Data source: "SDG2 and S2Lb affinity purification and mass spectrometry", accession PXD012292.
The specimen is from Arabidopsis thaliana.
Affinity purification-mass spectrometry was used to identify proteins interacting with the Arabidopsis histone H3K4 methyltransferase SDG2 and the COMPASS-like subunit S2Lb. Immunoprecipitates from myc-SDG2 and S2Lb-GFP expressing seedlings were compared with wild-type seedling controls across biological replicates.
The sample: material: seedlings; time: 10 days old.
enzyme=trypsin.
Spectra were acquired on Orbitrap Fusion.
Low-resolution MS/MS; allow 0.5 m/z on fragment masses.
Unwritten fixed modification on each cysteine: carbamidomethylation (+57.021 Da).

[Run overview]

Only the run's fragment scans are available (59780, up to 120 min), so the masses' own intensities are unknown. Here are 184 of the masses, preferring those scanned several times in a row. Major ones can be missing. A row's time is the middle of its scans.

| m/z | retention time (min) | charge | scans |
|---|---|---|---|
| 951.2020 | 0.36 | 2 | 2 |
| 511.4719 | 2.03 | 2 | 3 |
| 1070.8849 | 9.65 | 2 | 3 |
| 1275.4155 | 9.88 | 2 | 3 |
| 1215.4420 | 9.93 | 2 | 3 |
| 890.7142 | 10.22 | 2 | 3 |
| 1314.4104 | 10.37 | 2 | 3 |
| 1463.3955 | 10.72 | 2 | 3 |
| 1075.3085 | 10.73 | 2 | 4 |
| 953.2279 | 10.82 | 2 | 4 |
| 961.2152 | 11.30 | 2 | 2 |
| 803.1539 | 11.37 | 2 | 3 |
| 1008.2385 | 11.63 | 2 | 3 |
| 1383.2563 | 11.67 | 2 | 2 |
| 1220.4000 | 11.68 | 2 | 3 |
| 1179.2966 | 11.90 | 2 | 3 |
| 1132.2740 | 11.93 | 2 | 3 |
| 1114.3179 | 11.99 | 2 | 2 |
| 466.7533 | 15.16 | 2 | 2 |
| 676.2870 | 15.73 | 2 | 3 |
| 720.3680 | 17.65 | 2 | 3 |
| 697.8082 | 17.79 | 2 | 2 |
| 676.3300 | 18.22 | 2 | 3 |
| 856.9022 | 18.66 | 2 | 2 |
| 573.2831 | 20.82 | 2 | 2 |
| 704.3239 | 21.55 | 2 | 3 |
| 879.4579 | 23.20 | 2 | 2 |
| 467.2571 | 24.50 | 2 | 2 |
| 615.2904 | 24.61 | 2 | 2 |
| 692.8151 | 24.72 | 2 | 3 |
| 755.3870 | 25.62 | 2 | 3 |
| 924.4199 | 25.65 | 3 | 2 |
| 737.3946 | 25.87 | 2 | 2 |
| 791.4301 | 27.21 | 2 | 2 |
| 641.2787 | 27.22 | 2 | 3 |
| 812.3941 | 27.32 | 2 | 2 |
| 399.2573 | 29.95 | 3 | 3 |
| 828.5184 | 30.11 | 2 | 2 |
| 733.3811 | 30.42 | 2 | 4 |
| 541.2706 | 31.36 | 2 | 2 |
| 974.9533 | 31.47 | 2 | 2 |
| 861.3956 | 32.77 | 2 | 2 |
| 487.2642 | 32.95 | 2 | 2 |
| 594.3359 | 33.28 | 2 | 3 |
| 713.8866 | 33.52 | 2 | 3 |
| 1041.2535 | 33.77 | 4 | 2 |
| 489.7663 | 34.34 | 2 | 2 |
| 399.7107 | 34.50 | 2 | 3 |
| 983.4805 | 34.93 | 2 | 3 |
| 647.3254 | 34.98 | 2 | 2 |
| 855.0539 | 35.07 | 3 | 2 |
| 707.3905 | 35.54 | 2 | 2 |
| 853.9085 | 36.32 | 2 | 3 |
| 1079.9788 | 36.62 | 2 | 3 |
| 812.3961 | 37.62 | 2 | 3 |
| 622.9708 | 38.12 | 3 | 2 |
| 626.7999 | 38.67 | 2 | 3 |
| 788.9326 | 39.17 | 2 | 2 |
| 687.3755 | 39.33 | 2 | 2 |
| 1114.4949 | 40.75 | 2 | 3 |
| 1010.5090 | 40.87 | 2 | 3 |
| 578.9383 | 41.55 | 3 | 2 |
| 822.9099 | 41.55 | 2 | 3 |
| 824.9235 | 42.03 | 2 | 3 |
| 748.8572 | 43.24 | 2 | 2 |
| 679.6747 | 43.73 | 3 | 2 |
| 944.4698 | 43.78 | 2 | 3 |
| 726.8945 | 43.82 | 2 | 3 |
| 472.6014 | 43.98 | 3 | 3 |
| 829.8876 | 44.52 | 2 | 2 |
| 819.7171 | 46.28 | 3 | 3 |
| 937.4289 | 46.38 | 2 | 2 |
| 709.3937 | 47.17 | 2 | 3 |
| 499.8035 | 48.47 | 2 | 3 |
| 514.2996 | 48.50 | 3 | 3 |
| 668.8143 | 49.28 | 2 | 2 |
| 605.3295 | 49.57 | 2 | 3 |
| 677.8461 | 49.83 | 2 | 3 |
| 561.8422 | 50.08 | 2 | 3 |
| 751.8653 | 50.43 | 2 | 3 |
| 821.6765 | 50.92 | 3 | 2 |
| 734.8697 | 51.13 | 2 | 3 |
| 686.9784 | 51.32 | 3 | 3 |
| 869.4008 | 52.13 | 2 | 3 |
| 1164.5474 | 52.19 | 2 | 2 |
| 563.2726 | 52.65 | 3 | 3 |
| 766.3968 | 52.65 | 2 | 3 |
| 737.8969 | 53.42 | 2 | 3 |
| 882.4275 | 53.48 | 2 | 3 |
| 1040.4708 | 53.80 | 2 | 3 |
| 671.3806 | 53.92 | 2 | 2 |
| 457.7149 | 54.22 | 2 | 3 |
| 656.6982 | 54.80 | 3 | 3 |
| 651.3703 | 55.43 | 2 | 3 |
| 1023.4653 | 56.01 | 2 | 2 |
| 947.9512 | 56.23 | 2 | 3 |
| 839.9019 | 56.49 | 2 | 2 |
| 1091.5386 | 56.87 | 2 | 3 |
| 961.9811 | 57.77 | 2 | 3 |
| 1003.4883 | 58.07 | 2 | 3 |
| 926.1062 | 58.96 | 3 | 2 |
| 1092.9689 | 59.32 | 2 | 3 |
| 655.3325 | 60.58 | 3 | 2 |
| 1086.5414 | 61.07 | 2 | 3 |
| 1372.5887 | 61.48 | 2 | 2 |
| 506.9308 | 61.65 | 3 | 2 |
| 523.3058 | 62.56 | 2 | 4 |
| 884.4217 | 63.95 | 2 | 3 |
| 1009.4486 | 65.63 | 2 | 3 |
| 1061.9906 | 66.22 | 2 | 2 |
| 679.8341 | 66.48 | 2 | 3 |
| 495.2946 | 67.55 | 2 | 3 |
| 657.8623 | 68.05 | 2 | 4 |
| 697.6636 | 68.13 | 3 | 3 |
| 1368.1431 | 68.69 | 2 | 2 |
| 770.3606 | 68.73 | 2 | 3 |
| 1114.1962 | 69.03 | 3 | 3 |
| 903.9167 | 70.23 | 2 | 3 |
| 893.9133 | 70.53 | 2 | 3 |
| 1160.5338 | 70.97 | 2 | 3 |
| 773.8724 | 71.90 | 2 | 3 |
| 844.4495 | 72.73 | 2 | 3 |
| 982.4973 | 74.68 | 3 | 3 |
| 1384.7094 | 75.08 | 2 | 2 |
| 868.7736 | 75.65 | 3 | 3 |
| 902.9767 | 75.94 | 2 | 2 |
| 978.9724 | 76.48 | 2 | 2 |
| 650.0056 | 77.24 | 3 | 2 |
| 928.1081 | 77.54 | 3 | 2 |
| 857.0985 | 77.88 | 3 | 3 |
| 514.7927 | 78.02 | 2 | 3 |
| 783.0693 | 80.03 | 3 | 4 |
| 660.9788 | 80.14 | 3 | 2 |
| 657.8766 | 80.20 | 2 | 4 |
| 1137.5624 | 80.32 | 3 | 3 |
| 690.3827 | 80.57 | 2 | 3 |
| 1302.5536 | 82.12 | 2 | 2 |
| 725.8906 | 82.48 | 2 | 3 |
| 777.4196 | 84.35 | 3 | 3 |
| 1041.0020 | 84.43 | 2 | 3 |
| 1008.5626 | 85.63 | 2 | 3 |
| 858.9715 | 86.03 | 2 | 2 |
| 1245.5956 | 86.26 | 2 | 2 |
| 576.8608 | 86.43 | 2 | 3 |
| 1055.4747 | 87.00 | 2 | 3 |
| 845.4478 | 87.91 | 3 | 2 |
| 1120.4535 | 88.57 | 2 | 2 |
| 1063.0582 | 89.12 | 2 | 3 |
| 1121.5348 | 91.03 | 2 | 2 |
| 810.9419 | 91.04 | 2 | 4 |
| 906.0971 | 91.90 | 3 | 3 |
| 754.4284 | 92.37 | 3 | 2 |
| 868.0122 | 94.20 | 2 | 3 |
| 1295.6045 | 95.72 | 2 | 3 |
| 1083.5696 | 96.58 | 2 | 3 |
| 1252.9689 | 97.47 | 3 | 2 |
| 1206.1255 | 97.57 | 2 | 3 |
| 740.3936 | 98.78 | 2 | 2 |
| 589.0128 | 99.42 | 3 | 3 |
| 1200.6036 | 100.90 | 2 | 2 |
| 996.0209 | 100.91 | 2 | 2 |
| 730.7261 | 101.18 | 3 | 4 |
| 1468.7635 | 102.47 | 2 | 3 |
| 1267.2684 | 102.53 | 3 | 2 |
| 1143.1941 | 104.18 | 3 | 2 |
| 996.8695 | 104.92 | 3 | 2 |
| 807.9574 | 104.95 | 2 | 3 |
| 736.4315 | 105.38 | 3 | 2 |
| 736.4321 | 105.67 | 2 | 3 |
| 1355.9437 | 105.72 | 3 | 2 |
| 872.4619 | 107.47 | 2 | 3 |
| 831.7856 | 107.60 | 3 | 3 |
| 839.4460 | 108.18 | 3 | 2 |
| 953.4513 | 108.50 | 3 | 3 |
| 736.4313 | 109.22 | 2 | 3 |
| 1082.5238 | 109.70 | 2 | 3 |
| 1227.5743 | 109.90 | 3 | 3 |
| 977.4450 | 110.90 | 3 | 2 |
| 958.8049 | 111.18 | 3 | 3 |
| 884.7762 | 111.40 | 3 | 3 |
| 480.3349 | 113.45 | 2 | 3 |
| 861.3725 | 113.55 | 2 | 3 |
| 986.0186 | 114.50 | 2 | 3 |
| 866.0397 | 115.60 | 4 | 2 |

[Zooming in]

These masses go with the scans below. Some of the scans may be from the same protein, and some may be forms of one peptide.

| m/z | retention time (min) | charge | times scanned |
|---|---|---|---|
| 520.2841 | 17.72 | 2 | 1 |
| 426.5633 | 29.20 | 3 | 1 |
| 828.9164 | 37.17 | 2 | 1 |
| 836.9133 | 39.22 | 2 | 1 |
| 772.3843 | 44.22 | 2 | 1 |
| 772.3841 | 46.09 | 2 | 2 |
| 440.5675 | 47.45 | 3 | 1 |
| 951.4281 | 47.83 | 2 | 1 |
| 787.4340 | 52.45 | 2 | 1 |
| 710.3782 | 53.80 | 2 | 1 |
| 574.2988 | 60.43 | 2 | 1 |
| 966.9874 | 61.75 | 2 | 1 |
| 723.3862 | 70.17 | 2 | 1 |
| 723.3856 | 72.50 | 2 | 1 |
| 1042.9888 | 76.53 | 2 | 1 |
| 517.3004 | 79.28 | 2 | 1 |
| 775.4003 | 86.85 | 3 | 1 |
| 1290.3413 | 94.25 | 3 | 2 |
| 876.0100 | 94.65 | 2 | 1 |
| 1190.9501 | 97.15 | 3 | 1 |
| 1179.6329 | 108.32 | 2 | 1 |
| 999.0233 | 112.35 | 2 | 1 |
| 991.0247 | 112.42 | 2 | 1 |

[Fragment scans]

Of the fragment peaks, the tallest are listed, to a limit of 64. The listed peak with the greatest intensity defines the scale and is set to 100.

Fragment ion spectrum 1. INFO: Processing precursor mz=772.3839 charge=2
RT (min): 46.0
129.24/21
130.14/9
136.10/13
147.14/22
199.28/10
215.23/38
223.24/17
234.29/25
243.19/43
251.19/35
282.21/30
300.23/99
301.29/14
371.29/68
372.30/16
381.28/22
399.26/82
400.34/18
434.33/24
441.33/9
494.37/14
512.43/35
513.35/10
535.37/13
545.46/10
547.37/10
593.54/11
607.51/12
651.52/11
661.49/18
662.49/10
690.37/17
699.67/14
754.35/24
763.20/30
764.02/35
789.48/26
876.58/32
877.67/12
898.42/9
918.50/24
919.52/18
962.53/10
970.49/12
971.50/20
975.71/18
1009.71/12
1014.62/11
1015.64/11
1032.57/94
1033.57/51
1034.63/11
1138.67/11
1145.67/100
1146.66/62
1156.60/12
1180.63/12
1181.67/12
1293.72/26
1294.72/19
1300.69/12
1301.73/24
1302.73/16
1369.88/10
Peak labels: 147.14 y_1+, 234.29 y_2+, 434.33 y_4+, 547.37 y_5+, 661.49 y_6+, 789.48 y_7+, 918.50 y_8+, 1032.57 y_9+, 1145.67 y_10+, 1301.73 y_12+, 651.52 y_12++, 243.19 b_2+, 300.23 b_3+, 399.26 b_4+, 512.43 b_5+, 129.24 y_1-H2O+, 282.21 b_3-H2O+, 381.28 b_4-H2O+, 494.37 b_5-H2O+, 1293.72 b_12-NH3+, 215.23 a_2+, 371.29 a_4+, 763.20 p-H2O++, 400.34 b_4+ isotope, 513.35 b_5+ isotope, 662.49 y_6+ isotope, 919.52 y_8+ isotope, 1033.57 y_9+ isotope, 1146.66 y_10+ isotope, 1294.72 b_12-NH3+ isotope, 1302.73 y_12+ isotope
Rank 1: (+26)-ESGVINEQNLAESK, uncertain, 45%; else (+26)-ESGVINEQNIAESK, uncertain, 45%; else other, outside chance, 10%
I/L variants: identical fragment masses.
Source protein: ATP synthase subunit beta, chloroplastic (atpB, P19366)

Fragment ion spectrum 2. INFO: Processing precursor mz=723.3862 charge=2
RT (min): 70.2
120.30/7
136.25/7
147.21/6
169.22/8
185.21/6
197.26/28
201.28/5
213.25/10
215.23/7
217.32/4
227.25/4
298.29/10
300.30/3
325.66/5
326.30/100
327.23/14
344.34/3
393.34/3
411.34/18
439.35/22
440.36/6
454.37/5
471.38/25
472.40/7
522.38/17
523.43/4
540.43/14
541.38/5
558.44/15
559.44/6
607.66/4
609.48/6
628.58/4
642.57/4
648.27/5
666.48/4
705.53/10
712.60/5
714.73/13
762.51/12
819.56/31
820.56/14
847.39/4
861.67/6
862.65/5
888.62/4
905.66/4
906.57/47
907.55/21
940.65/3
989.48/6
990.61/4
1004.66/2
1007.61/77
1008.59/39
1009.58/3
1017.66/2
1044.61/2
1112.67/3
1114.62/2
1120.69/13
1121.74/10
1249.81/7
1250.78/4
Peak labels: 147.21 y_1+, 471.38 y_4+, 558.44 y_5+, 705.53 y_6+, 762.51 y_7+, 819.56 y_8+, 906.57 y_9+, 1007.61 y_10+, 1120.69 y_11+, 1249.81 y_12+, 197.26 b_2+, 326.30 b_3+, 439.35 b_4+, 540.43 b_5+, 454.37 y_4-NH3+, 522.38 b_5-H2O+, 609.48 b_6-H2O+, 666.48 b_7-H2O+, 169.22 a_2+, 298.29 a_3+, 411.34 a_4+, 1044.61 a_11+, 714.73 p-H2O++, 120.30 Imm-F, 440.36 b_4+ isotope, 472.40 y_4+ isotope, 523.43 b_5-H2O+ isotope, 559.44 y_5+ isotope, 820.56 y_8+ isotope, 907.55 y_9+ isotope, 1008.59 y_10+ isotope, 1121.74 y_11+ isotope, 1250.78 y_12+ isotope
Rank 1: (+26)-IGEITSGGFSPNLK, probable, 90%
Source protein: Aminomethyltransferase, mitochondrial (GDCST, O65396)

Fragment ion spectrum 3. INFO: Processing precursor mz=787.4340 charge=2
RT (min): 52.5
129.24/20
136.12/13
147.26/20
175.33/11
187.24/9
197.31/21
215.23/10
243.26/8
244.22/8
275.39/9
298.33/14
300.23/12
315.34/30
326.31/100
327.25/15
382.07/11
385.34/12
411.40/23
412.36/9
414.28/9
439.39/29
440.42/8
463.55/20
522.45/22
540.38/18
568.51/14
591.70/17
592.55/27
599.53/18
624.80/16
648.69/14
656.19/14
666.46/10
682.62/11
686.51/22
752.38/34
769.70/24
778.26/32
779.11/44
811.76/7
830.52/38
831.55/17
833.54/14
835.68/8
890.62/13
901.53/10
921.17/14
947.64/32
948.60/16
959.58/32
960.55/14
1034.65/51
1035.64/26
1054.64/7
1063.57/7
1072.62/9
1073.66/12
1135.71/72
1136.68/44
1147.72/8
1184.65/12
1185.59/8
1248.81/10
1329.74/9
Against scan 2, the neutral mass is about 128.10 Da heavier. The peaks in common include that scan's b_2+, b_3+, b_4+, b_5+ and y_1+. Moved by the same mass: scan 2's y_4+ to 599.53 (y_5+ here), y_5+ to 686.51 (y_6+ here), y_6+ to 833.54 (y_7+ here), y_7+ to 890.62 (y_8+ here), y_8+ to 947.64 (y_9+ here).
Peak labels: 147.26 y_1+, 275.39 y_2+, 599.53 y_5+, 686.51 y_6+, 833.54 y_7+, 890.62 y_8+, 947.64 y_9+, 1034.65 y_10+, 1135.71 y_11+, 568.51 y_11++, 1248.81 y_12+, 197.31 b_2+, 326.31 b_3+, 439.39 b_4+, 540.38 b_5+, 1072.62 b_11+, 129.24 y_1-H2O+, 522.45 b_5-H2O+, 666.46 b_7-H2O+, 1054.64 b_11-H2O+, 298.33 a_3+, 411.40 a_4+, 778.26 p-H2O++, 440.42 b_4+ isotope, 948.60 y_9+ isotope, 1035.64 y_10+ isotope, 1136.68 y_11+ isotope
Rank 1: (+26)-IGEITSGGFSPNLKK, probable, 85%; else other, outside chance, 15%
Source protein: Aminomethyltransferase, mitochondrial (GDCST, O65396)

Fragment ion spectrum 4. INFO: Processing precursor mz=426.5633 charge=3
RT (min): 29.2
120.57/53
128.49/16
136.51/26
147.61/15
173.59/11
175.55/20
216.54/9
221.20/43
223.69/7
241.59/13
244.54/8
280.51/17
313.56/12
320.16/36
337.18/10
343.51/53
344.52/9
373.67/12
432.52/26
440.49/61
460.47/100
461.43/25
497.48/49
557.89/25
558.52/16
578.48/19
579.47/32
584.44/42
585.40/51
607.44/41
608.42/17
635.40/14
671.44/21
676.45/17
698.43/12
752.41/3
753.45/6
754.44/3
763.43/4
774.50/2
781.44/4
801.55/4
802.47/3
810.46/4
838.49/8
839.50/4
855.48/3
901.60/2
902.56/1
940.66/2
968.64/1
Peak labels: 343.51 y_3+, 440.49 y_4+, 497.48 y_5+, 584.44 y_6+, 671.44 y_7+, 313.56 b_3+, 460.47 b_4+, 607.44 b_5+, 781.44 b_7+, 838.49 b_8+, 801.55 y_8-NH3+, 676.45 b_6-H2O+, 763.43 b_7-H2O+, 432.52 a_4+, 120.57 Imm-F, 461.43 b_4+ isotope, 608.42 b_5+ isotope, 839.50 b_8+ isotope
Rank 1: RVGFFSSGPPAR, secure, 99%
Source protein: Aminomethyltransferase, mitochondrial (GDCST, O65396)

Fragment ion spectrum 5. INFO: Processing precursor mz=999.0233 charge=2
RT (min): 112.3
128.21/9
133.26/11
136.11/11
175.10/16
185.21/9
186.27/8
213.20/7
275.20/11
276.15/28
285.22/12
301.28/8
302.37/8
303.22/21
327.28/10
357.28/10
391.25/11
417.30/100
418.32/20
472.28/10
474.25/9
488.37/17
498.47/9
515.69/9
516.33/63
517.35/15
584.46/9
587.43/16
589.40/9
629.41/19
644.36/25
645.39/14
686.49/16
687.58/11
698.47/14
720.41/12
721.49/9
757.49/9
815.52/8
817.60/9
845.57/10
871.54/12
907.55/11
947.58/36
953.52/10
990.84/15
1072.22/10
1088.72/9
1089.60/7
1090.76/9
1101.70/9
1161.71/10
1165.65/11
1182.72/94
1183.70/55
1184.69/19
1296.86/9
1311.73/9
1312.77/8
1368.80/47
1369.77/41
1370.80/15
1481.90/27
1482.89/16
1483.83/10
Peak labels: 175.10 y_1+, 276.15 y_2+, 391.25 y_3+, 587.43 y_5+, 644.36 y_6+, 757.49 y_7+, 871.54 y_8+, 1182.72 y_11+, 1311.73 y_12+, 1368.80 y_13+, 1481.90 y_14+, 303.22 b_2+, 417.30 b_3+, 516.33 b_4+, 629.41 b_5+, 686.49 b_6+, 815.52 b_7+, 472.28 y_4-H2O+, 1165.65 y_11-NH3+, 285.22 b_2-H2O+, 128.21 a_1+, 275.20 a_2+, 488.37 a_4+, 418.32 b_3+ isotope, 517.35 b_4+ isotope, 1183.70 y_11+ isotope, 1312.77 y_12+ isotope, 1369.77 y_13+ isotope, 1482.89 y_14+ isotope
Rank 1: (ac)-IFNVLGEPVDNLGPVDTR, probable, 90%
Source protein: ATP synthase subunit beta, chloroplastic (atpB, P19366)

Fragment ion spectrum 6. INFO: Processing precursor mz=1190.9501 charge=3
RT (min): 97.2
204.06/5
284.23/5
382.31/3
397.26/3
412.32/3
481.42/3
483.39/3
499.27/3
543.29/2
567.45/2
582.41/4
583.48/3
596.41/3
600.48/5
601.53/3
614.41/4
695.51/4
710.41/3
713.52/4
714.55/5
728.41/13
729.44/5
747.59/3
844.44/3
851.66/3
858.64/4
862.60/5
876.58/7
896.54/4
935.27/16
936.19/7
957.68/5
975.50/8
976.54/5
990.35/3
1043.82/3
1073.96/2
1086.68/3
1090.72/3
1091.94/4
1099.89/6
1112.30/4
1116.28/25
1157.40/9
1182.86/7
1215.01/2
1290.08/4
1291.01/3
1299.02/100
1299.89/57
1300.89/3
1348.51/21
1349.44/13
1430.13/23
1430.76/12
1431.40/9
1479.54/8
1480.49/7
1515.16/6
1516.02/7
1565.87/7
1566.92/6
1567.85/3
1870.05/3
Peak labels: 747.59 y_7+, 862.60 y_8+, 1431.40 y_13+, 935.27 y_18++, 1099.89 y_21++, 1157.40 y_22++, 1348.51 y_26++, 1430.13 y_27++, 1479.54 y_28++, 543.29 b_5+, 614.41 b_6+, 713.52 b_7+, 876.58 b_8+, 844.44 y_8-H2O+, 284.23 b_3-H2O+, 397.26 b_4-H2O+, 596.41 b_6-H2O+, 975.50 y_9+ or b_9+, 1299.02 y_25++ or b_25++
Rank 1: ITSIQAVYVPADDLTDPAPATTFAHLDATTVLSR, probable, 90%
Source protein: ATP synthase subunit beta, chloroplastic (atpB, P19366)

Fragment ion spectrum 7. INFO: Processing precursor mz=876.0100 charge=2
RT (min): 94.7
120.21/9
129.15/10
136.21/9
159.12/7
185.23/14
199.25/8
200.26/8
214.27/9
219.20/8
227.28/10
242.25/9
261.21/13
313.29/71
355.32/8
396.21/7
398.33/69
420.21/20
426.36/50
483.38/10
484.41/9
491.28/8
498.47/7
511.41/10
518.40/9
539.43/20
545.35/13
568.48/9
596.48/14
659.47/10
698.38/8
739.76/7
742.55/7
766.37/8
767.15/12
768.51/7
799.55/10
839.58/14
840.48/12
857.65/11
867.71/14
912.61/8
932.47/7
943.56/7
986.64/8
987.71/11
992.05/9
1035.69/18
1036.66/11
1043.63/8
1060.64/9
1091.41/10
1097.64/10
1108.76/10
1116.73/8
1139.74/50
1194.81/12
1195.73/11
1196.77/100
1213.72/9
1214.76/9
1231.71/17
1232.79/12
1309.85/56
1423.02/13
Peak labels: 398.33 y_4+, 545.35 y_5+, 943.56 y_9+, 185.23 b_2+, 313.29 b_3+, 426.36 b_4+, 539.43 b_5+, 596.48 b_6+, 129.15 y_1-H2O+, 698.38 y_7-NH3+, 1194.81 y_12-H2O+, 511.41 a_5+, 568.48 a_6+, 120.21 Imm-F
Rank 1: IAQIIGP(ox)VLDVAFPPGK, favoured, 65%; else other, outside chance, 35%
Source protein: ATP synthase subunit beta, chloroplastic (atpB, P19366), if the peptide is right

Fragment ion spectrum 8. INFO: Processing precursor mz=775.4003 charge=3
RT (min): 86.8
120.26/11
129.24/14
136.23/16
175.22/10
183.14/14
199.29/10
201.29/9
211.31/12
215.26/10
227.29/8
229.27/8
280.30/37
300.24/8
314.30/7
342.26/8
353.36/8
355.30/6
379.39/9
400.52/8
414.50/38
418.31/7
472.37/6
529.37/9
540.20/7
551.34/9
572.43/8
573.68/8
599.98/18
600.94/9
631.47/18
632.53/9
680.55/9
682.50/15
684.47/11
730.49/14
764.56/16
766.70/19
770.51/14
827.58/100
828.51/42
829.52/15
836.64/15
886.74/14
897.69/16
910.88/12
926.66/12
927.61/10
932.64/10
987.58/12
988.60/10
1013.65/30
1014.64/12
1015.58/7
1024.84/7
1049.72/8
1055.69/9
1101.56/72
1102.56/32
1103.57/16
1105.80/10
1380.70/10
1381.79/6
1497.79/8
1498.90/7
Peak labels: 175.22 y_1+, 631.47 y_7+, 730.49 y_8+, 827.58 y_9+, 414.50 y_9++, 926.66 y_10+, 1013.65 y_11+, 183.14 b_1+, 684.47 b_6+, 400.52 b_7++, 987.58 b_9+, 1101.56 b_10+, 551.34 b_10++, 599.98 b_11++, 1497.79 b_14+, 353.36 b_3-H2O+, 1380.70 b_13-H2O+, 632.53 y_7+ isotope, 828.51 y_9+ isotope, 1014.64 y_11+ isotope, 1102.56 b_10+ isotope, 1381.79 b_13-H2O+ isotope, 1498.90 b_14+ isotope
Rank 1: (+26)-RGMDVVDMGNPLSVPVGGATLGR, favoured, 65%; else other, outside chance, 35%
Source protein: ATP synthase subunit beta, chloroplastic (atpB, P19366), if the peptide is right

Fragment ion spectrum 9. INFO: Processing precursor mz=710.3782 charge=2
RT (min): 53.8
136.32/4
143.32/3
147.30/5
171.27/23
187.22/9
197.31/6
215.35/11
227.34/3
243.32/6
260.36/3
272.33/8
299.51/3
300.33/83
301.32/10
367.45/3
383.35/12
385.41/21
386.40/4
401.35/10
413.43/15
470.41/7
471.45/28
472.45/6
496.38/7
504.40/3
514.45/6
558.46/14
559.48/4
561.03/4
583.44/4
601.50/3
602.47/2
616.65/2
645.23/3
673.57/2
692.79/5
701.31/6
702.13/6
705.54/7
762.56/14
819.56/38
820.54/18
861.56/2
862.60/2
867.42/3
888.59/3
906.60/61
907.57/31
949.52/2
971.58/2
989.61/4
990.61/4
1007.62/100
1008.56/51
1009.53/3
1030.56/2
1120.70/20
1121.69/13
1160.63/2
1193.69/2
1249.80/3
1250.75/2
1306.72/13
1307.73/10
Relative to scan 2, the neutral mass is about 26.02 Da lighter. Recurring here: scan 2's y_5+, y_6+, y_7+, y_8+, y_9+, y_10+, y_11+ and y_12+. Shifted by that mass: scan 2's b_2+ to 171.27, b_3+ to 300.33, b_4+ to 413.43, b_5+ to 514.45.
Peak labels: 147.30 y_1+, 260.36 y_2+, 471.45 y_4+, 558.46 y_5+, 705.54 y_6+, 762.56 y_7+, 819.56 y_8+, 906.60 y_9+, 1007.62 y_10+, 504.40 y_10++, 1120.70 y_11+, 561.03 y_11++, 1249.80 y_12+, 1306.72 y_13+, 171.27 b_2+, 300.33 b_3+, 413.43 b_4+, 514.45 b_5+, 601.50 b_6+, 862.60 b_9+, 949.52 b_10+, 1160.63 b_12+, 243.32 y_2-NH3+, 401.35 y_8-H2O++, 888.59 y_9-H2O+, 989.61 y_10-H2O+, 496.38 b_5-H2O+, 583.44 b_6-H2O+, 143.32 a_2+, 272.33 a_3+, 385.41 a_4+, 472.45 y_4+ isotope, 559.48 y_5+ isotope, 820.54 y_8+ isotope, 907.57 y_9+ isotope, 1008.56 y_10+ isotope, 1121.69 y_11+ isotope, 1250.75 y_12+ isotope, 1307.73 y_13+ isotope
Rank 1: IGEITSGGFSPNLK, secure, 99%
Source protein: Aminomethyltransferase, mitochondrial (GDCST, O65396)

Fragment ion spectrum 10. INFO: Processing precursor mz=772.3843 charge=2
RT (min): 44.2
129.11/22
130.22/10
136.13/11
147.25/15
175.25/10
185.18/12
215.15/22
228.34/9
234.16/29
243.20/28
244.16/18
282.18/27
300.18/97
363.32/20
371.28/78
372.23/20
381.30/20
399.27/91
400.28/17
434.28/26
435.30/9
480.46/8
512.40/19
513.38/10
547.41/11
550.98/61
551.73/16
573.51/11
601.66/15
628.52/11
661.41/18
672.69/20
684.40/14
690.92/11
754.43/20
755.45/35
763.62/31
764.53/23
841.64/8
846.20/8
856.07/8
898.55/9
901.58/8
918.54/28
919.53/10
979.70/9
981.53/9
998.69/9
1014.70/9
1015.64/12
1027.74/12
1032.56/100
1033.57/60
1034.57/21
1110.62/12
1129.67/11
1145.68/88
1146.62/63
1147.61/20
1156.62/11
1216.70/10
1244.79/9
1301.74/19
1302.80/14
Peak labels: 147.25 y_1+, 234.16 y_2+, 363.32 y_3+, 434.28 y_4+, 547.41 y_5+, 661.41 y_6+, 918.54 y_8+, 1032.56 y_9+, 1145.68 y_10+, 573.51 y_10++, 1244.79 y_11+, 1301.74 y_12+, 243.20 b_2+, 300.18 b_3+, 399.27 b_4+, 512.40 b_5+, 755.45 b_7+, 1110.62 b_10+, 129.11 y_1-H2O+, 901.58 y_8-NH3+, 282.18 b_3-H2O+, 381.30 b_4-H2O+, 215.15 a_2+, 371.28 a_4+, 763.62 p-H2O++, 400.28 b_4+ isotope, 435.30 y_4+ isotope, 919.53 y_8+ isotope, 1033.57 y_9+ isotope, 1146.62 y_10+ isotope, 1302.80 y_12+ isotope
Rank 1: (+26)-ESGVINEQNLAESK, uncertain, 45%; else (+26)-ESGVINEQNIAESK, uncertain, 45%; else other, outside chance, 10%
I/L variants: identical fragment masses.
Source protein: ATP synthase subunit beta, chloroplastic (atpB, P19366)

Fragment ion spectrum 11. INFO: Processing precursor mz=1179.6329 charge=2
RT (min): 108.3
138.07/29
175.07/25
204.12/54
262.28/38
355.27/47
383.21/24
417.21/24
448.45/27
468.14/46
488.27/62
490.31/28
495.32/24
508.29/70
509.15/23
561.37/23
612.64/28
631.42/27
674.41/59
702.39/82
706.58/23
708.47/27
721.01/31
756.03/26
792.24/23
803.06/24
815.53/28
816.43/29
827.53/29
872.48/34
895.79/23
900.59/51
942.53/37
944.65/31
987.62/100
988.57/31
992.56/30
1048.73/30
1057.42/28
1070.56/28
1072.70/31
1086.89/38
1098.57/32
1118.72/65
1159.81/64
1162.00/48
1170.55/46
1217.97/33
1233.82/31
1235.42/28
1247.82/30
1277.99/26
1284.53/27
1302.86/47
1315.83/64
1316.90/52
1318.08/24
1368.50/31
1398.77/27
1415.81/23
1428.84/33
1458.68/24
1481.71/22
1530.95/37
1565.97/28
Peak labels: 175.07 y_1+, 448.45 y_3+, 561.37 y_4+, 674.41 y_5+, 900.59 y_7+, 987.62 y_8+, 1086.89 y_9+, 1302.86 y_11+, 1415.81 y_12+, 708.47 y_12++, 1530.95 y_13+, 1458.68 b_14+, 1398.77 y_12-NH3+, 383.21 b_4-NH3+, 495.32 b_5-H2O+, 1170.55 p-H2O++, 988.57 y_8+ isotope
Rank 1: QLASLTTLDLESVSPELLLCR, secure, 99%
Source protein: Serine/threonine-protein kinase TOR (TOR, Q9FR53)

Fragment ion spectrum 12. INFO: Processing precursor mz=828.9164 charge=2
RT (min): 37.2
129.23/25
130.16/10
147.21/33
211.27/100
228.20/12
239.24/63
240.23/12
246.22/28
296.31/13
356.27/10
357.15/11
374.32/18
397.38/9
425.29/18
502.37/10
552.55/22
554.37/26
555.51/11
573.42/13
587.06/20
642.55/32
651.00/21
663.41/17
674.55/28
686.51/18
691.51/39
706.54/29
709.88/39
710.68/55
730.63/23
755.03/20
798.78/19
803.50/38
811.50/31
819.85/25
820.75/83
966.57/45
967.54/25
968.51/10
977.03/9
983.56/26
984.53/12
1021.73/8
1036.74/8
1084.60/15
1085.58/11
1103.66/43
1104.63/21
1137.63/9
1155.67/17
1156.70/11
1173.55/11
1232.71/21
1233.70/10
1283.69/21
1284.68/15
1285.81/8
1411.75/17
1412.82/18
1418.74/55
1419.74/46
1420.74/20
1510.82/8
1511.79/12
Peak labels: 147.21 y_1+, 246.22 y_2+, 374.32 y_3+, 502.37 y_4+, 573.42 y_5+, 674.55 y_6+, 803.50 y_7+, 966.57 y_8+, 1103.66 y_9+, 552.55 y_9++, 1232.71 y_10+, 1418.74 y_12+, 709.88 y_12++, 239.24 b_2+, 296.31 b_3+, 425.29 b_4+, 554.37 b_5+, 691.51 b_6+, 983.56 b_8+, 1084.60 b_9+, 1155.67 b_10+, 1283.69 b_11+, 642.55 b_11++, 1411.75 b_12+, 706.54 b_12++, 1510.82 b_13+, 129.23 y_1-H2O+, 228.20 y_2-H2O+, 356.27 y_3-H2O+, 1137.63 b_10-H2O+, 211.27 a_2+, 397.38 a_4+, 663.41 a_6+, 819.85 p-H2O++, 555.51 b_5+ isotope, 967.54 y_8+ isotope, 984.53 b_8+ isotope, 1104.63 y_9+ isotope, 1156.70 b_10+ isotope, 1233.70 y_10+ isotope, 1284.68 b_11+ isotope, 1412.82 b_12+ isotope, 1419.74 y_12+ isotope
Rank 1: (+26)-IVGEEHYETAQQVK, favoured, 80%; else other, outside chance, 20%
Source protein: ATP synthase subunit beta, chloroplastic (atpB, P19366), if the peptide is right

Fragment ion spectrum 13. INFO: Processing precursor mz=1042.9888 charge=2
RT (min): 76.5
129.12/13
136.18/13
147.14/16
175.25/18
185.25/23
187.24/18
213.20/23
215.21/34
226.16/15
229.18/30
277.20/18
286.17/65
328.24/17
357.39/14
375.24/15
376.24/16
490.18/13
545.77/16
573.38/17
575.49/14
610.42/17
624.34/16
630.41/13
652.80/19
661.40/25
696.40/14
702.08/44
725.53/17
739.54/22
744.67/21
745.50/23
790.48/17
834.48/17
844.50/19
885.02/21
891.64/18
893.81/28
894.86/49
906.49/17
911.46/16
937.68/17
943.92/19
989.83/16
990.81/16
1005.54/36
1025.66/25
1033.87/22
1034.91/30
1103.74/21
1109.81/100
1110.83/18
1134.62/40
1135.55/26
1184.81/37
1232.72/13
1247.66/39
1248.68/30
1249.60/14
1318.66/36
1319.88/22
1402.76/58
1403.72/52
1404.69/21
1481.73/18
Peak labels: 175.25 y_1+, 375.24 y_3+, 490.18 y_4+, 661.40 y_6+, 790.48 y_7+, 1005.54 y_9+, 1134.62 y_10+, 1247.66 y_11+, 624.34 y_11++, 1318.66 y_12+, 229.18 b_2+, 328.24 b_3+, 1481.73 y_13+ or b_13+, 1033.87 p-H2O++, 1034.91 p-NH3++, 136.18 Imm-Y, 1135.55 y_10+ isotope, 1248.68 y_11+ isotope
Rank 1: VEVFEYALENTEGNDLSR, secure, 99%
Source protein: Serine/threonine-protein kinase TOR (TOR, Q9FR53)

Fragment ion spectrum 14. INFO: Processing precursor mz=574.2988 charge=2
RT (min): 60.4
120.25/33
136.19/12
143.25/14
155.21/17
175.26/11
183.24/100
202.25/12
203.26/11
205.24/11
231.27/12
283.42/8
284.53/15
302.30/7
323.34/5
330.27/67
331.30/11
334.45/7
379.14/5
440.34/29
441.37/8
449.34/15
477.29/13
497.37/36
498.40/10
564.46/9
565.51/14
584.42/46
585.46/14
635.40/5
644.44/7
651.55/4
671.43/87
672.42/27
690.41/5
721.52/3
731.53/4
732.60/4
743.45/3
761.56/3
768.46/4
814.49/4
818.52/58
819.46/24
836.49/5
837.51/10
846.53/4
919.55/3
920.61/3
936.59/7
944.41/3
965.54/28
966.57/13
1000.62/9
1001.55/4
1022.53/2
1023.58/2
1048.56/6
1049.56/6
Compared with scan 4, this peptide measures about 130.09 Da lighter. Recurring here: that scan's y_4+, y_5+, y_6+ and y_7+. Moved by the same mass: scan 4's b_3+ to 183.24 (b_2+ here), b_4+ to 330.27 (b_3+ here), b_5+ to 477.29 (b_4+ here).
Peak labels: 175.26 y_1+, 440.34 y_4+, 497.37 y_5+, 584.42 y_6+, 671.43 y_7+, 818.52 y_8+, 965.54 y_9+, 1022.53 y_10+, 183.24 b_2+, 330.27 b_3+, 477.29 b_4+, 564.46 b_5+, 690.41 b_7-H2O+, 155.21 a_2+, 302.30 a_3+, 449.34 a_4+, 565.51 p-H2O++, 120.25 Imm-F, 441.37 y_4+ isotope, 498.40 y_5+ isotope, 585.46 y_6+ isotope, 672.42 y_7+ isotope, 819.46 y_8+ isotope, 966.57 y_9+ isotope
Rank 1: (+26)-VGFFSSGPPAR, probable, 85%; else other, outside chance, 15%
Source protein: Aminomethyltransferase, mitochondrial (GDCST, O65396)

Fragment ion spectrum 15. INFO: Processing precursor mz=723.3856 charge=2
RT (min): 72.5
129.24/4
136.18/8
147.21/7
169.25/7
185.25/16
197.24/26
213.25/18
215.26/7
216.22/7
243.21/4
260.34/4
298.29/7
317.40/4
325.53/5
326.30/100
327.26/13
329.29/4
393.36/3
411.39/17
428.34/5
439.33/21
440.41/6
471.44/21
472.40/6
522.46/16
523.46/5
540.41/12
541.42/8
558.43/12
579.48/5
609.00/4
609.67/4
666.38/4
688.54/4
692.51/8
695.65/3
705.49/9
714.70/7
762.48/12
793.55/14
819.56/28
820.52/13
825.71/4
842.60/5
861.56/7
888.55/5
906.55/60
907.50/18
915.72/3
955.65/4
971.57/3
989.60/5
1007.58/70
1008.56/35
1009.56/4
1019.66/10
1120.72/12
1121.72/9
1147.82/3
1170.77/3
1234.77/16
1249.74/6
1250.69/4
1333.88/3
Same precursor as scan 2, but 2 min later. Shared peaks include that scan's y_5+, y_6+, y_7+, y_8+, y_9+, y_10+, y_11+ and y_12+.
Peak labels: 147.21 y_1+, 260.34 y_2+, 471.44 y_4+, 558.43 y_5+, 705.49 y_6+, 762.48 y_7+, 819.56 y_8+, 906.55 y_9+, 1007.58 y_10+, 1120.72 y_11+, 1249.74 y_12+, 197.24 b_2+, 326.30 b_3+, 439.33 b_4+, 540.41 b_5+, 129.24 y_1-H2O+, 243.21 y_2-NH3+, 688.54 y_6-NH3+, 989.60 y_10-H2O+, 522.46 b_5-H2O+, 666.38 b_7-H2O+, 169.25 a_2+, 298.29 a_3+, 411.39 a_4+, 440.41 b_4+ isotope, 472.40 y_4+ isotope, 523.46 b_5-H2O+ isotope, 820.52 y_8+ isotope, 907.50 y_9+ isotope, 1008.56 y_10+ isotope, 1121.72 y_11+ isotope, 1250.69 y_12+ isotope
Rank 1: (+26)-IGEITSGGFSPNLK, probable, 90%
Source protein: Aminomethyltransferase, mitochondrial (GDCST, O65396)

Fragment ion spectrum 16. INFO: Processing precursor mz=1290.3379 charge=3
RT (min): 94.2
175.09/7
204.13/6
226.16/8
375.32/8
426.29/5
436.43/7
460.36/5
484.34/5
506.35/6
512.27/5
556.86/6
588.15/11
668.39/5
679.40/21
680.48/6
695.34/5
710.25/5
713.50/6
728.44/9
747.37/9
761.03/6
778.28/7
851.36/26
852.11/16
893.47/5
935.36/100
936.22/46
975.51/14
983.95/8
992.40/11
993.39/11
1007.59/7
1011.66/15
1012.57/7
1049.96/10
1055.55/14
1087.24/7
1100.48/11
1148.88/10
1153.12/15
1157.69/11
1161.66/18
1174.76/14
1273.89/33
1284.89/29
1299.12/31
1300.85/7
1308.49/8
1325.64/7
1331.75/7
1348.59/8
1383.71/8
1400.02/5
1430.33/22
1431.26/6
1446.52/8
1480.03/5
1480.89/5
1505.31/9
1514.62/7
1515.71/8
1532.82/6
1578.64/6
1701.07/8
Peak labels: no assignments
Rank 1: unidentified

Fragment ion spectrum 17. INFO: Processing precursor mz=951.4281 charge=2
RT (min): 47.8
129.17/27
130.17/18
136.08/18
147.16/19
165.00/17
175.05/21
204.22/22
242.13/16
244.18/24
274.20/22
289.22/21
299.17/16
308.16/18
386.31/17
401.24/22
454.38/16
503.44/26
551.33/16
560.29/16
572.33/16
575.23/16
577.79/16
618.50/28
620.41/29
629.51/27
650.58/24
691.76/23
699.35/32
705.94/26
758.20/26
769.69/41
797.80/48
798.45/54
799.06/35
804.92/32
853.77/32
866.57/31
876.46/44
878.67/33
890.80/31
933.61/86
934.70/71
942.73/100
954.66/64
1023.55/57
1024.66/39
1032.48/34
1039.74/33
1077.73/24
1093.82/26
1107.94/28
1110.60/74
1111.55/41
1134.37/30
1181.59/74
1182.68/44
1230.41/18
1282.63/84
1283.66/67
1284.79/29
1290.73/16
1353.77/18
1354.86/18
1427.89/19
Peak labels: 175.05 y_1+, 289.22 y_2+, 503.44 y_4+, 618.50 y_5+, 1023.55 y_10+, 1110.60 y_11+, 1181.59 y_12+, 1282.63 y_13+, 1353.77 y_14+, 769.69 y_16++, 797.80 y_17++, 308.16 b_2+, 620.41 b_6+, 1032.48 b_12-H2O+, 942.73 p-H2O++, 1024.66 y_10+ isotope, 1111.55 y_11+ isotope, 1182.68 y_12+ isotope, 1283.66 y_13+ isotope, 1354.86 y_14+ isotope
Rank 1: FCGPSATASGGGSFDTLNR, secure, 99%
Source protein: Serine/threonine-protein kinase TOR (TOR, Q9FR53)

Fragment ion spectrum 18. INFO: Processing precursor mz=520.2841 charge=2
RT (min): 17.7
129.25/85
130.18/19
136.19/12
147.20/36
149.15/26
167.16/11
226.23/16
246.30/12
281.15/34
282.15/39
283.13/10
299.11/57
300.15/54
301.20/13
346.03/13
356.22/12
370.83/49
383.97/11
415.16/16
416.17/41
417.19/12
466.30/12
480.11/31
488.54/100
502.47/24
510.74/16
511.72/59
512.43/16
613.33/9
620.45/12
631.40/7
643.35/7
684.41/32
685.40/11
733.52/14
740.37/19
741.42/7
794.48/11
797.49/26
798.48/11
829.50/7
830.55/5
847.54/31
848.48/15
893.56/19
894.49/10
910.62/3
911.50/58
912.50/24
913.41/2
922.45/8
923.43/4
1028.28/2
Peak labels: 147.20 y_1+, 246.30 y_2+, 466.30 y_4+, 613.33 y_5+, 684.41 y_6+, 797.49 y_7+, 911.50 y_8+, 356.22 b_3+, 631.40 b_6+, 794.48 b_7+, 893.56 b_8+, 129.25 y_1-H2O+, 226.23 b_2-NH3+, 511.72 p-H2O++, 136.19 Imm-Y, 685.40 y_6+ isotope, 798.48 y_7+ isotope, 912.50 y_8+ isotope
Rank 1: KNIAM(ox)GYVK, secure, 99%
Source protein: Aminomethyltransferase, mitochondrial (GDCST, O65396)

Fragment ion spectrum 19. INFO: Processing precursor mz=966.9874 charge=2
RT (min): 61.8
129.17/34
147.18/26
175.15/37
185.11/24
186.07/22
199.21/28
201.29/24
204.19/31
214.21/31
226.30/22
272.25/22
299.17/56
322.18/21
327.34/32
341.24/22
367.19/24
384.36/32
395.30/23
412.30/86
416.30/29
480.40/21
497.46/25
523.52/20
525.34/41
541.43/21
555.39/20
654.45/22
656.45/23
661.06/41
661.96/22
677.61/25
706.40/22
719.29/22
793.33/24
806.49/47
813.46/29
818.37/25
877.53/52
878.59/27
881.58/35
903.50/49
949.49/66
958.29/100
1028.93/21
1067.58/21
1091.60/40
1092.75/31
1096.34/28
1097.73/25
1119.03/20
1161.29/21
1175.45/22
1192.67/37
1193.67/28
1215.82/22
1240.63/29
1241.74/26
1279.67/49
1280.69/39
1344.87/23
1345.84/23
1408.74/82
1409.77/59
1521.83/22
Peak labels: 175.15 y_1+, 416.30 y_4+, 677.61 y_6+, 806.49 y_7+, 877.53 y_8+, 1091.60 y_10+, 1192.67 y_11+, 1279.67 y_12+, 1408.74 y_13+, 1521.83 y_14+, 185.11 b_2+, 299.17 b_3+, 412.30 b_4+, 525.34 b_5+, 654.45 b_6+, 341.24 y_3-H2O+, 395.30 b_4-NH3+, 384.36 a_4+, 497.46 a_5+, 958.29 p-H2O++, 878.59 y_8+ isotope, 1092.75 y_10+ isotope, 1193.67 y_11+ isotope, 1280.69 y_12+ isotope, 1409.77 y_13+ isotope
Rank 1: IANLIESTDVAENM(ox)GALR, secure, 99%
Source protein: Serine/threonine-protein kinase TOR (TOR, Q9FR53)

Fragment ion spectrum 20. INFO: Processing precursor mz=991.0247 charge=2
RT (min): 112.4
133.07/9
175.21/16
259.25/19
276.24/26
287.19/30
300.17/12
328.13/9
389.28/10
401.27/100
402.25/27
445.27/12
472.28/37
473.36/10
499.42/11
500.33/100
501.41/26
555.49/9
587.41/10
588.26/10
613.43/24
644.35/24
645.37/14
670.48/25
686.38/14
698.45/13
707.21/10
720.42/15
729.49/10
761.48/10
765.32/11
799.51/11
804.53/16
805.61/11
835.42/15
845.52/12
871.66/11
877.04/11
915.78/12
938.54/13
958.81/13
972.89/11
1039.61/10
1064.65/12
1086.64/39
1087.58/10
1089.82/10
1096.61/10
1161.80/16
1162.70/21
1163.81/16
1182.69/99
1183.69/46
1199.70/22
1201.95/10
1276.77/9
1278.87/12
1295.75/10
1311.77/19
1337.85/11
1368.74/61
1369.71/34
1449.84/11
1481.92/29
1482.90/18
Relative to scan 5, this peptide measures about 16.00 Da lighter. The peaks in common include scan 5's y_2+, y_5+, y_6+, y_8+, y_11+, y_12+, y_13+ and y_14+. Shifted by that mass: scan 5's b_2+ to 287.19, b_3+ to 401.27, b_4+ to 500.33, b_5+ to 613.43, b_6+ to 670.48.
Peak labels: 175.21 y_1+, 276.24 y_2+, 587.41 y_5+, 644.35 y_6+, 871.66 y_8+, 1182.69 y_11+, 1311.77 y_12+, 1368.74 y_13+, 1481.92 y_14+, 287.19 b_2+, 401.27 b_3+, 500.33 b_4+, 613.43 b_5+, 670.48 b_6+, 799.51 b_7+, 1337.85 b_12+, 259.25 a_2+ or y_2-NH3+, 472.28 y_4-H2O+ or a_4+, 402.25 b_3+ isotope, 501.41 b_4+ isotope, 1183.69 y_11+ isotope, 1369.71 y_13+ isotope, 1482.90 y_14+ isotope
Rank 1: (+26)-IFNVLGEPVDNLGPVDTR, probable, 90%
Source protein: ATP synthase subunit beta, chloroplastic (atpB, P19366)

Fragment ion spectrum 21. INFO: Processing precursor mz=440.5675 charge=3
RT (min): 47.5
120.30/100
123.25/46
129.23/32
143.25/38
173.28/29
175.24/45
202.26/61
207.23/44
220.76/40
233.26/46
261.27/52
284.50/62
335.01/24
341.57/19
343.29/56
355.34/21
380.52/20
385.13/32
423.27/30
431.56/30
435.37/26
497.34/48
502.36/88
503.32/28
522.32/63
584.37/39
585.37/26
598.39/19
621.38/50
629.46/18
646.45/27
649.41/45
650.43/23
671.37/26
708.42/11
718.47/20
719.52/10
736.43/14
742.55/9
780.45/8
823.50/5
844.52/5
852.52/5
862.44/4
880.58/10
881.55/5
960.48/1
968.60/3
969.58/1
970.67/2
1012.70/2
Against scan 4, this peptide measures about 42.01 Da heavier. The peaks in common include scan 4's y_3+, y_5+, y_6+ and y_7+. Shifted by that mass: that scan's b_3+ to 355.34, b_4+ to 502.36, b_5+ to 649.41, b_7+ to 823.50, b_8+ to 880.58.
Peak labels: 175.24 y_1+, 343.29 y_3+, 220.76 y_4++, 497.34 y_5+, 584.37 y_6+, 671.37 y_7+, 355.34 b_3+, 502.36 b_4+, 649.41 b_5+, 736.43 b_6+, 823.50 b_7+, 880.58 b_8+, 718.47 b_6-H2O+, 862.44 b_8-H2O+, 960.48 b_9-NH3+, 852.52 a_8+, 120.30 Imm-F, 503.32 b_4+ isotope, 650.43 b_5+ isotope, 719.52 b_6-H2O+ isotope, 881.55 b_8+ isotope
Rank 1: (ac)-RVGFFSSGPPAR, probable, 85%; else other, outside chance, 15%
Source protein: Aminomethyltransferase, mitochondrial (GDCST, O65396)

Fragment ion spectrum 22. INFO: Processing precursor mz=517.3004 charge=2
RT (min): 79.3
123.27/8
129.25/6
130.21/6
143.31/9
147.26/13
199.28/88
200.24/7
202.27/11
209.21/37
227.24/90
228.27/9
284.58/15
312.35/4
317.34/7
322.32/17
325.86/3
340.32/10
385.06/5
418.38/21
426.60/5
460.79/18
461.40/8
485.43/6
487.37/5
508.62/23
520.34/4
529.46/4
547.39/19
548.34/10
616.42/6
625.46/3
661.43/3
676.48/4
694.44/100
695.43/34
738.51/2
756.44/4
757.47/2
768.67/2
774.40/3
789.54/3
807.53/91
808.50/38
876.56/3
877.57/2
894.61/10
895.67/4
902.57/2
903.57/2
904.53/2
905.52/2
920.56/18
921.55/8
Peak labels: 147.26 y_1+, 317.34 y_3+, 418.38 y_4+, 547.39 y_5+, 694.44 y_6+, 807.53 y_7+, 894.61 y_8+, 227.24 b_2+, 340.32 b_3+, 487.37 b_4+, 616.42 b_5+, 774.40 b_7+, 129.25 y_1-H2O+, 529.46 y_5-H2O+, 676.48 y_6-H2O+, 789.54 y_7-H2O+, 876.56 y_8-H2O+, 209.21 b_2-H2O+, 322.32 b_3-H2O+, 756.44 b_7-H2O+, 199.28 a_2+, 312.35 a_3+, 508.62 p-H2O++, 695.43 y_6+ isotope, 808.50 y_7+ isotope, 895.67 y_8+ isotope
Rank 1: (+26)-LSIFETGIK, outside chance, 30%; else other, favoured, 70%
Source protein: ATP synthase subunit beta, chloroplastic (atpB, P19366), if the peptide is right

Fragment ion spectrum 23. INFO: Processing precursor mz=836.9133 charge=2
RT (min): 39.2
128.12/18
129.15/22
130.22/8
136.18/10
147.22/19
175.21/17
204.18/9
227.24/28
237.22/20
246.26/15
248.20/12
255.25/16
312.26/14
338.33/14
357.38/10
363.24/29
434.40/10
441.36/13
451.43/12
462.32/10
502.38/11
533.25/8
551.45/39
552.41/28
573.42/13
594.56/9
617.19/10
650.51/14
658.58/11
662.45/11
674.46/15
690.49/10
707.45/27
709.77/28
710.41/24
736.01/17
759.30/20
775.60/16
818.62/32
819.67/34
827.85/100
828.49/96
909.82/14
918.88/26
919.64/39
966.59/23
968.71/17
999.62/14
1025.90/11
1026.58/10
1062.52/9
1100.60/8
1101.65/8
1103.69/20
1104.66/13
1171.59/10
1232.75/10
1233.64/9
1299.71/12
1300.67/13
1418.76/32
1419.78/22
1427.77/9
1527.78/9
Peak labels: 147.22 y_1+, 246.26 y_2+, 502.38 y_4+, 573.42 y_5+, 674.46 y_6+, 966.59 y_8+, 1103.69 y_9+, 1232.75 y_10+, 1418.76 y_12+, 255.25 b_2+, 312.26 b_3+, 441.36 b_4+, 707.45 b_6+, 999.62 b_8+, 1100.60 b_9+, 1171.59 b_10+, 1299.71 b_11+, 650.51 b_11++, 1427.77 b_12+, 129.15 y_1-H2O+, 357.38 y_3-NH3+, 237.22 b_2-H2O+, 128.12 a_1+, 227.24 a_2+, 827.85 p-H2O++, 136.18 Imm-Y, 1104.66 y_9+ isotope, 1233.64 y_10+ isotope, 1419.78 y_12+ isotope
Rank 1: (ac)-IVGEEHYETAQQVK, probable, 85%; else other, outside chance, 15%
Source protein: ATP synthase subunit beta, chloroplastic (atpB, P19366)

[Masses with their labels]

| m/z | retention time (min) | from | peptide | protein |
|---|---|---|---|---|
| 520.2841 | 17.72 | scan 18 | KNIAM(ox)GYVK | GDCST |
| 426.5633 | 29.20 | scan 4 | RVGFFSSGPPAR | GDCST |
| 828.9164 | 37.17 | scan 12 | (+26)-IVGEEHYETAQQVK (uncertain) | atpB, if the peptide is right |
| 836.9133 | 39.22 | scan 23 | (ac)-IVGEEHYETAQQVK | atpB |
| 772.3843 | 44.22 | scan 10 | (+26)-ESGVINEQNLAESK (I or L uncertain) | atpB |
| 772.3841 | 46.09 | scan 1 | (+26)-ESGVINEQNLAESK (I or L uncertain) | atpB |
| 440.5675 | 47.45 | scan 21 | (ac)-RVGFFSSGPPAR | GDCST |
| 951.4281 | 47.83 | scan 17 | FCGPSATASGGGSFDTLNR | TOR |
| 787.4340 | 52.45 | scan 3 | (+26)-IGEITSGGFSPNLKK | GDCST |
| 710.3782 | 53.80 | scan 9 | IGEITSGGFSPNLK | GDCST |
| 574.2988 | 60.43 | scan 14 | (+26)-VGFFSSGPPAR | GDCST |
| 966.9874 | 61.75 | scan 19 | IANLIESTDVAENM(ox)GALR | TOR |
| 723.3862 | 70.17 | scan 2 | (+26)-IGEITSGGFSPNLK | GDCST |
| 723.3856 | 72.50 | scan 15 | (+26)-IGEITSGGFSPNLK | GDCST |
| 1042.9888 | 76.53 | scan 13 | VEVFEYALENTEGNDLSR | TOR |
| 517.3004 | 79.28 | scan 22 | (+26)-LSIFETGIK (only a guess) | atpB, if the peptide is right |
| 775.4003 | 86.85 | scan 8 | (+26)-RGMDVVDMGNPLSVPVGGATLGR (uncertain) | atpB, if the peptide is right |
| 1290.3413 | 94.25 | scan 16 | unknown | - |
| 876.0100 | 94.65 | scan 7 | IAQIIGP(ox)VLDVAFPPGK (uncertain) | atpB, if the peptide is right |
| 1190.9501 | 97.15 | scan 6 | ITSIQAVYVPADDLTDPAPATTFAHLDATTVLSR | atpB |
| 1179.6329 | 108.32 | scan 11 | QLASLTTLDLESVSPELLLCR | TOR |
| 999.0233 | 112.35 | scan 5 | (ac)-IFNVLGEPVDNLGPVDTR | atpB |
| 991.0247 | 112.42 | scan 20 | (+26)-IFNVLGEPVDNLGPVDTR | atpB |

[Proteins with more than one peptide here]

- Scans 1, 5, 6, 10, 20 and 23: 4 peptides of ATP synthase subunit beta, chloroplastic (atpB, P19366). These scans cover residues 110-127, 218-231, 321-354 and 379-392 of its 498 residues. Scans 7, 8, 12 and 22 may belong here too.
- Scans 2, 3, 4, 9, 14, 15, 18 and 21: 5 peptides of Aminomethyltransferase, mitochondrial (GDCST, O65396). These scans cover residues 325-336 and 349-371 of its 408 residues.
- Scans 11, 13, 17 and 19: 4 peptides of Serine/threonine-protein kinase TOR (TOR, Q9FR53). These scans cover residues 25-43, 89-106, 2023-2043 and 2193-2210 of its 2481 residues.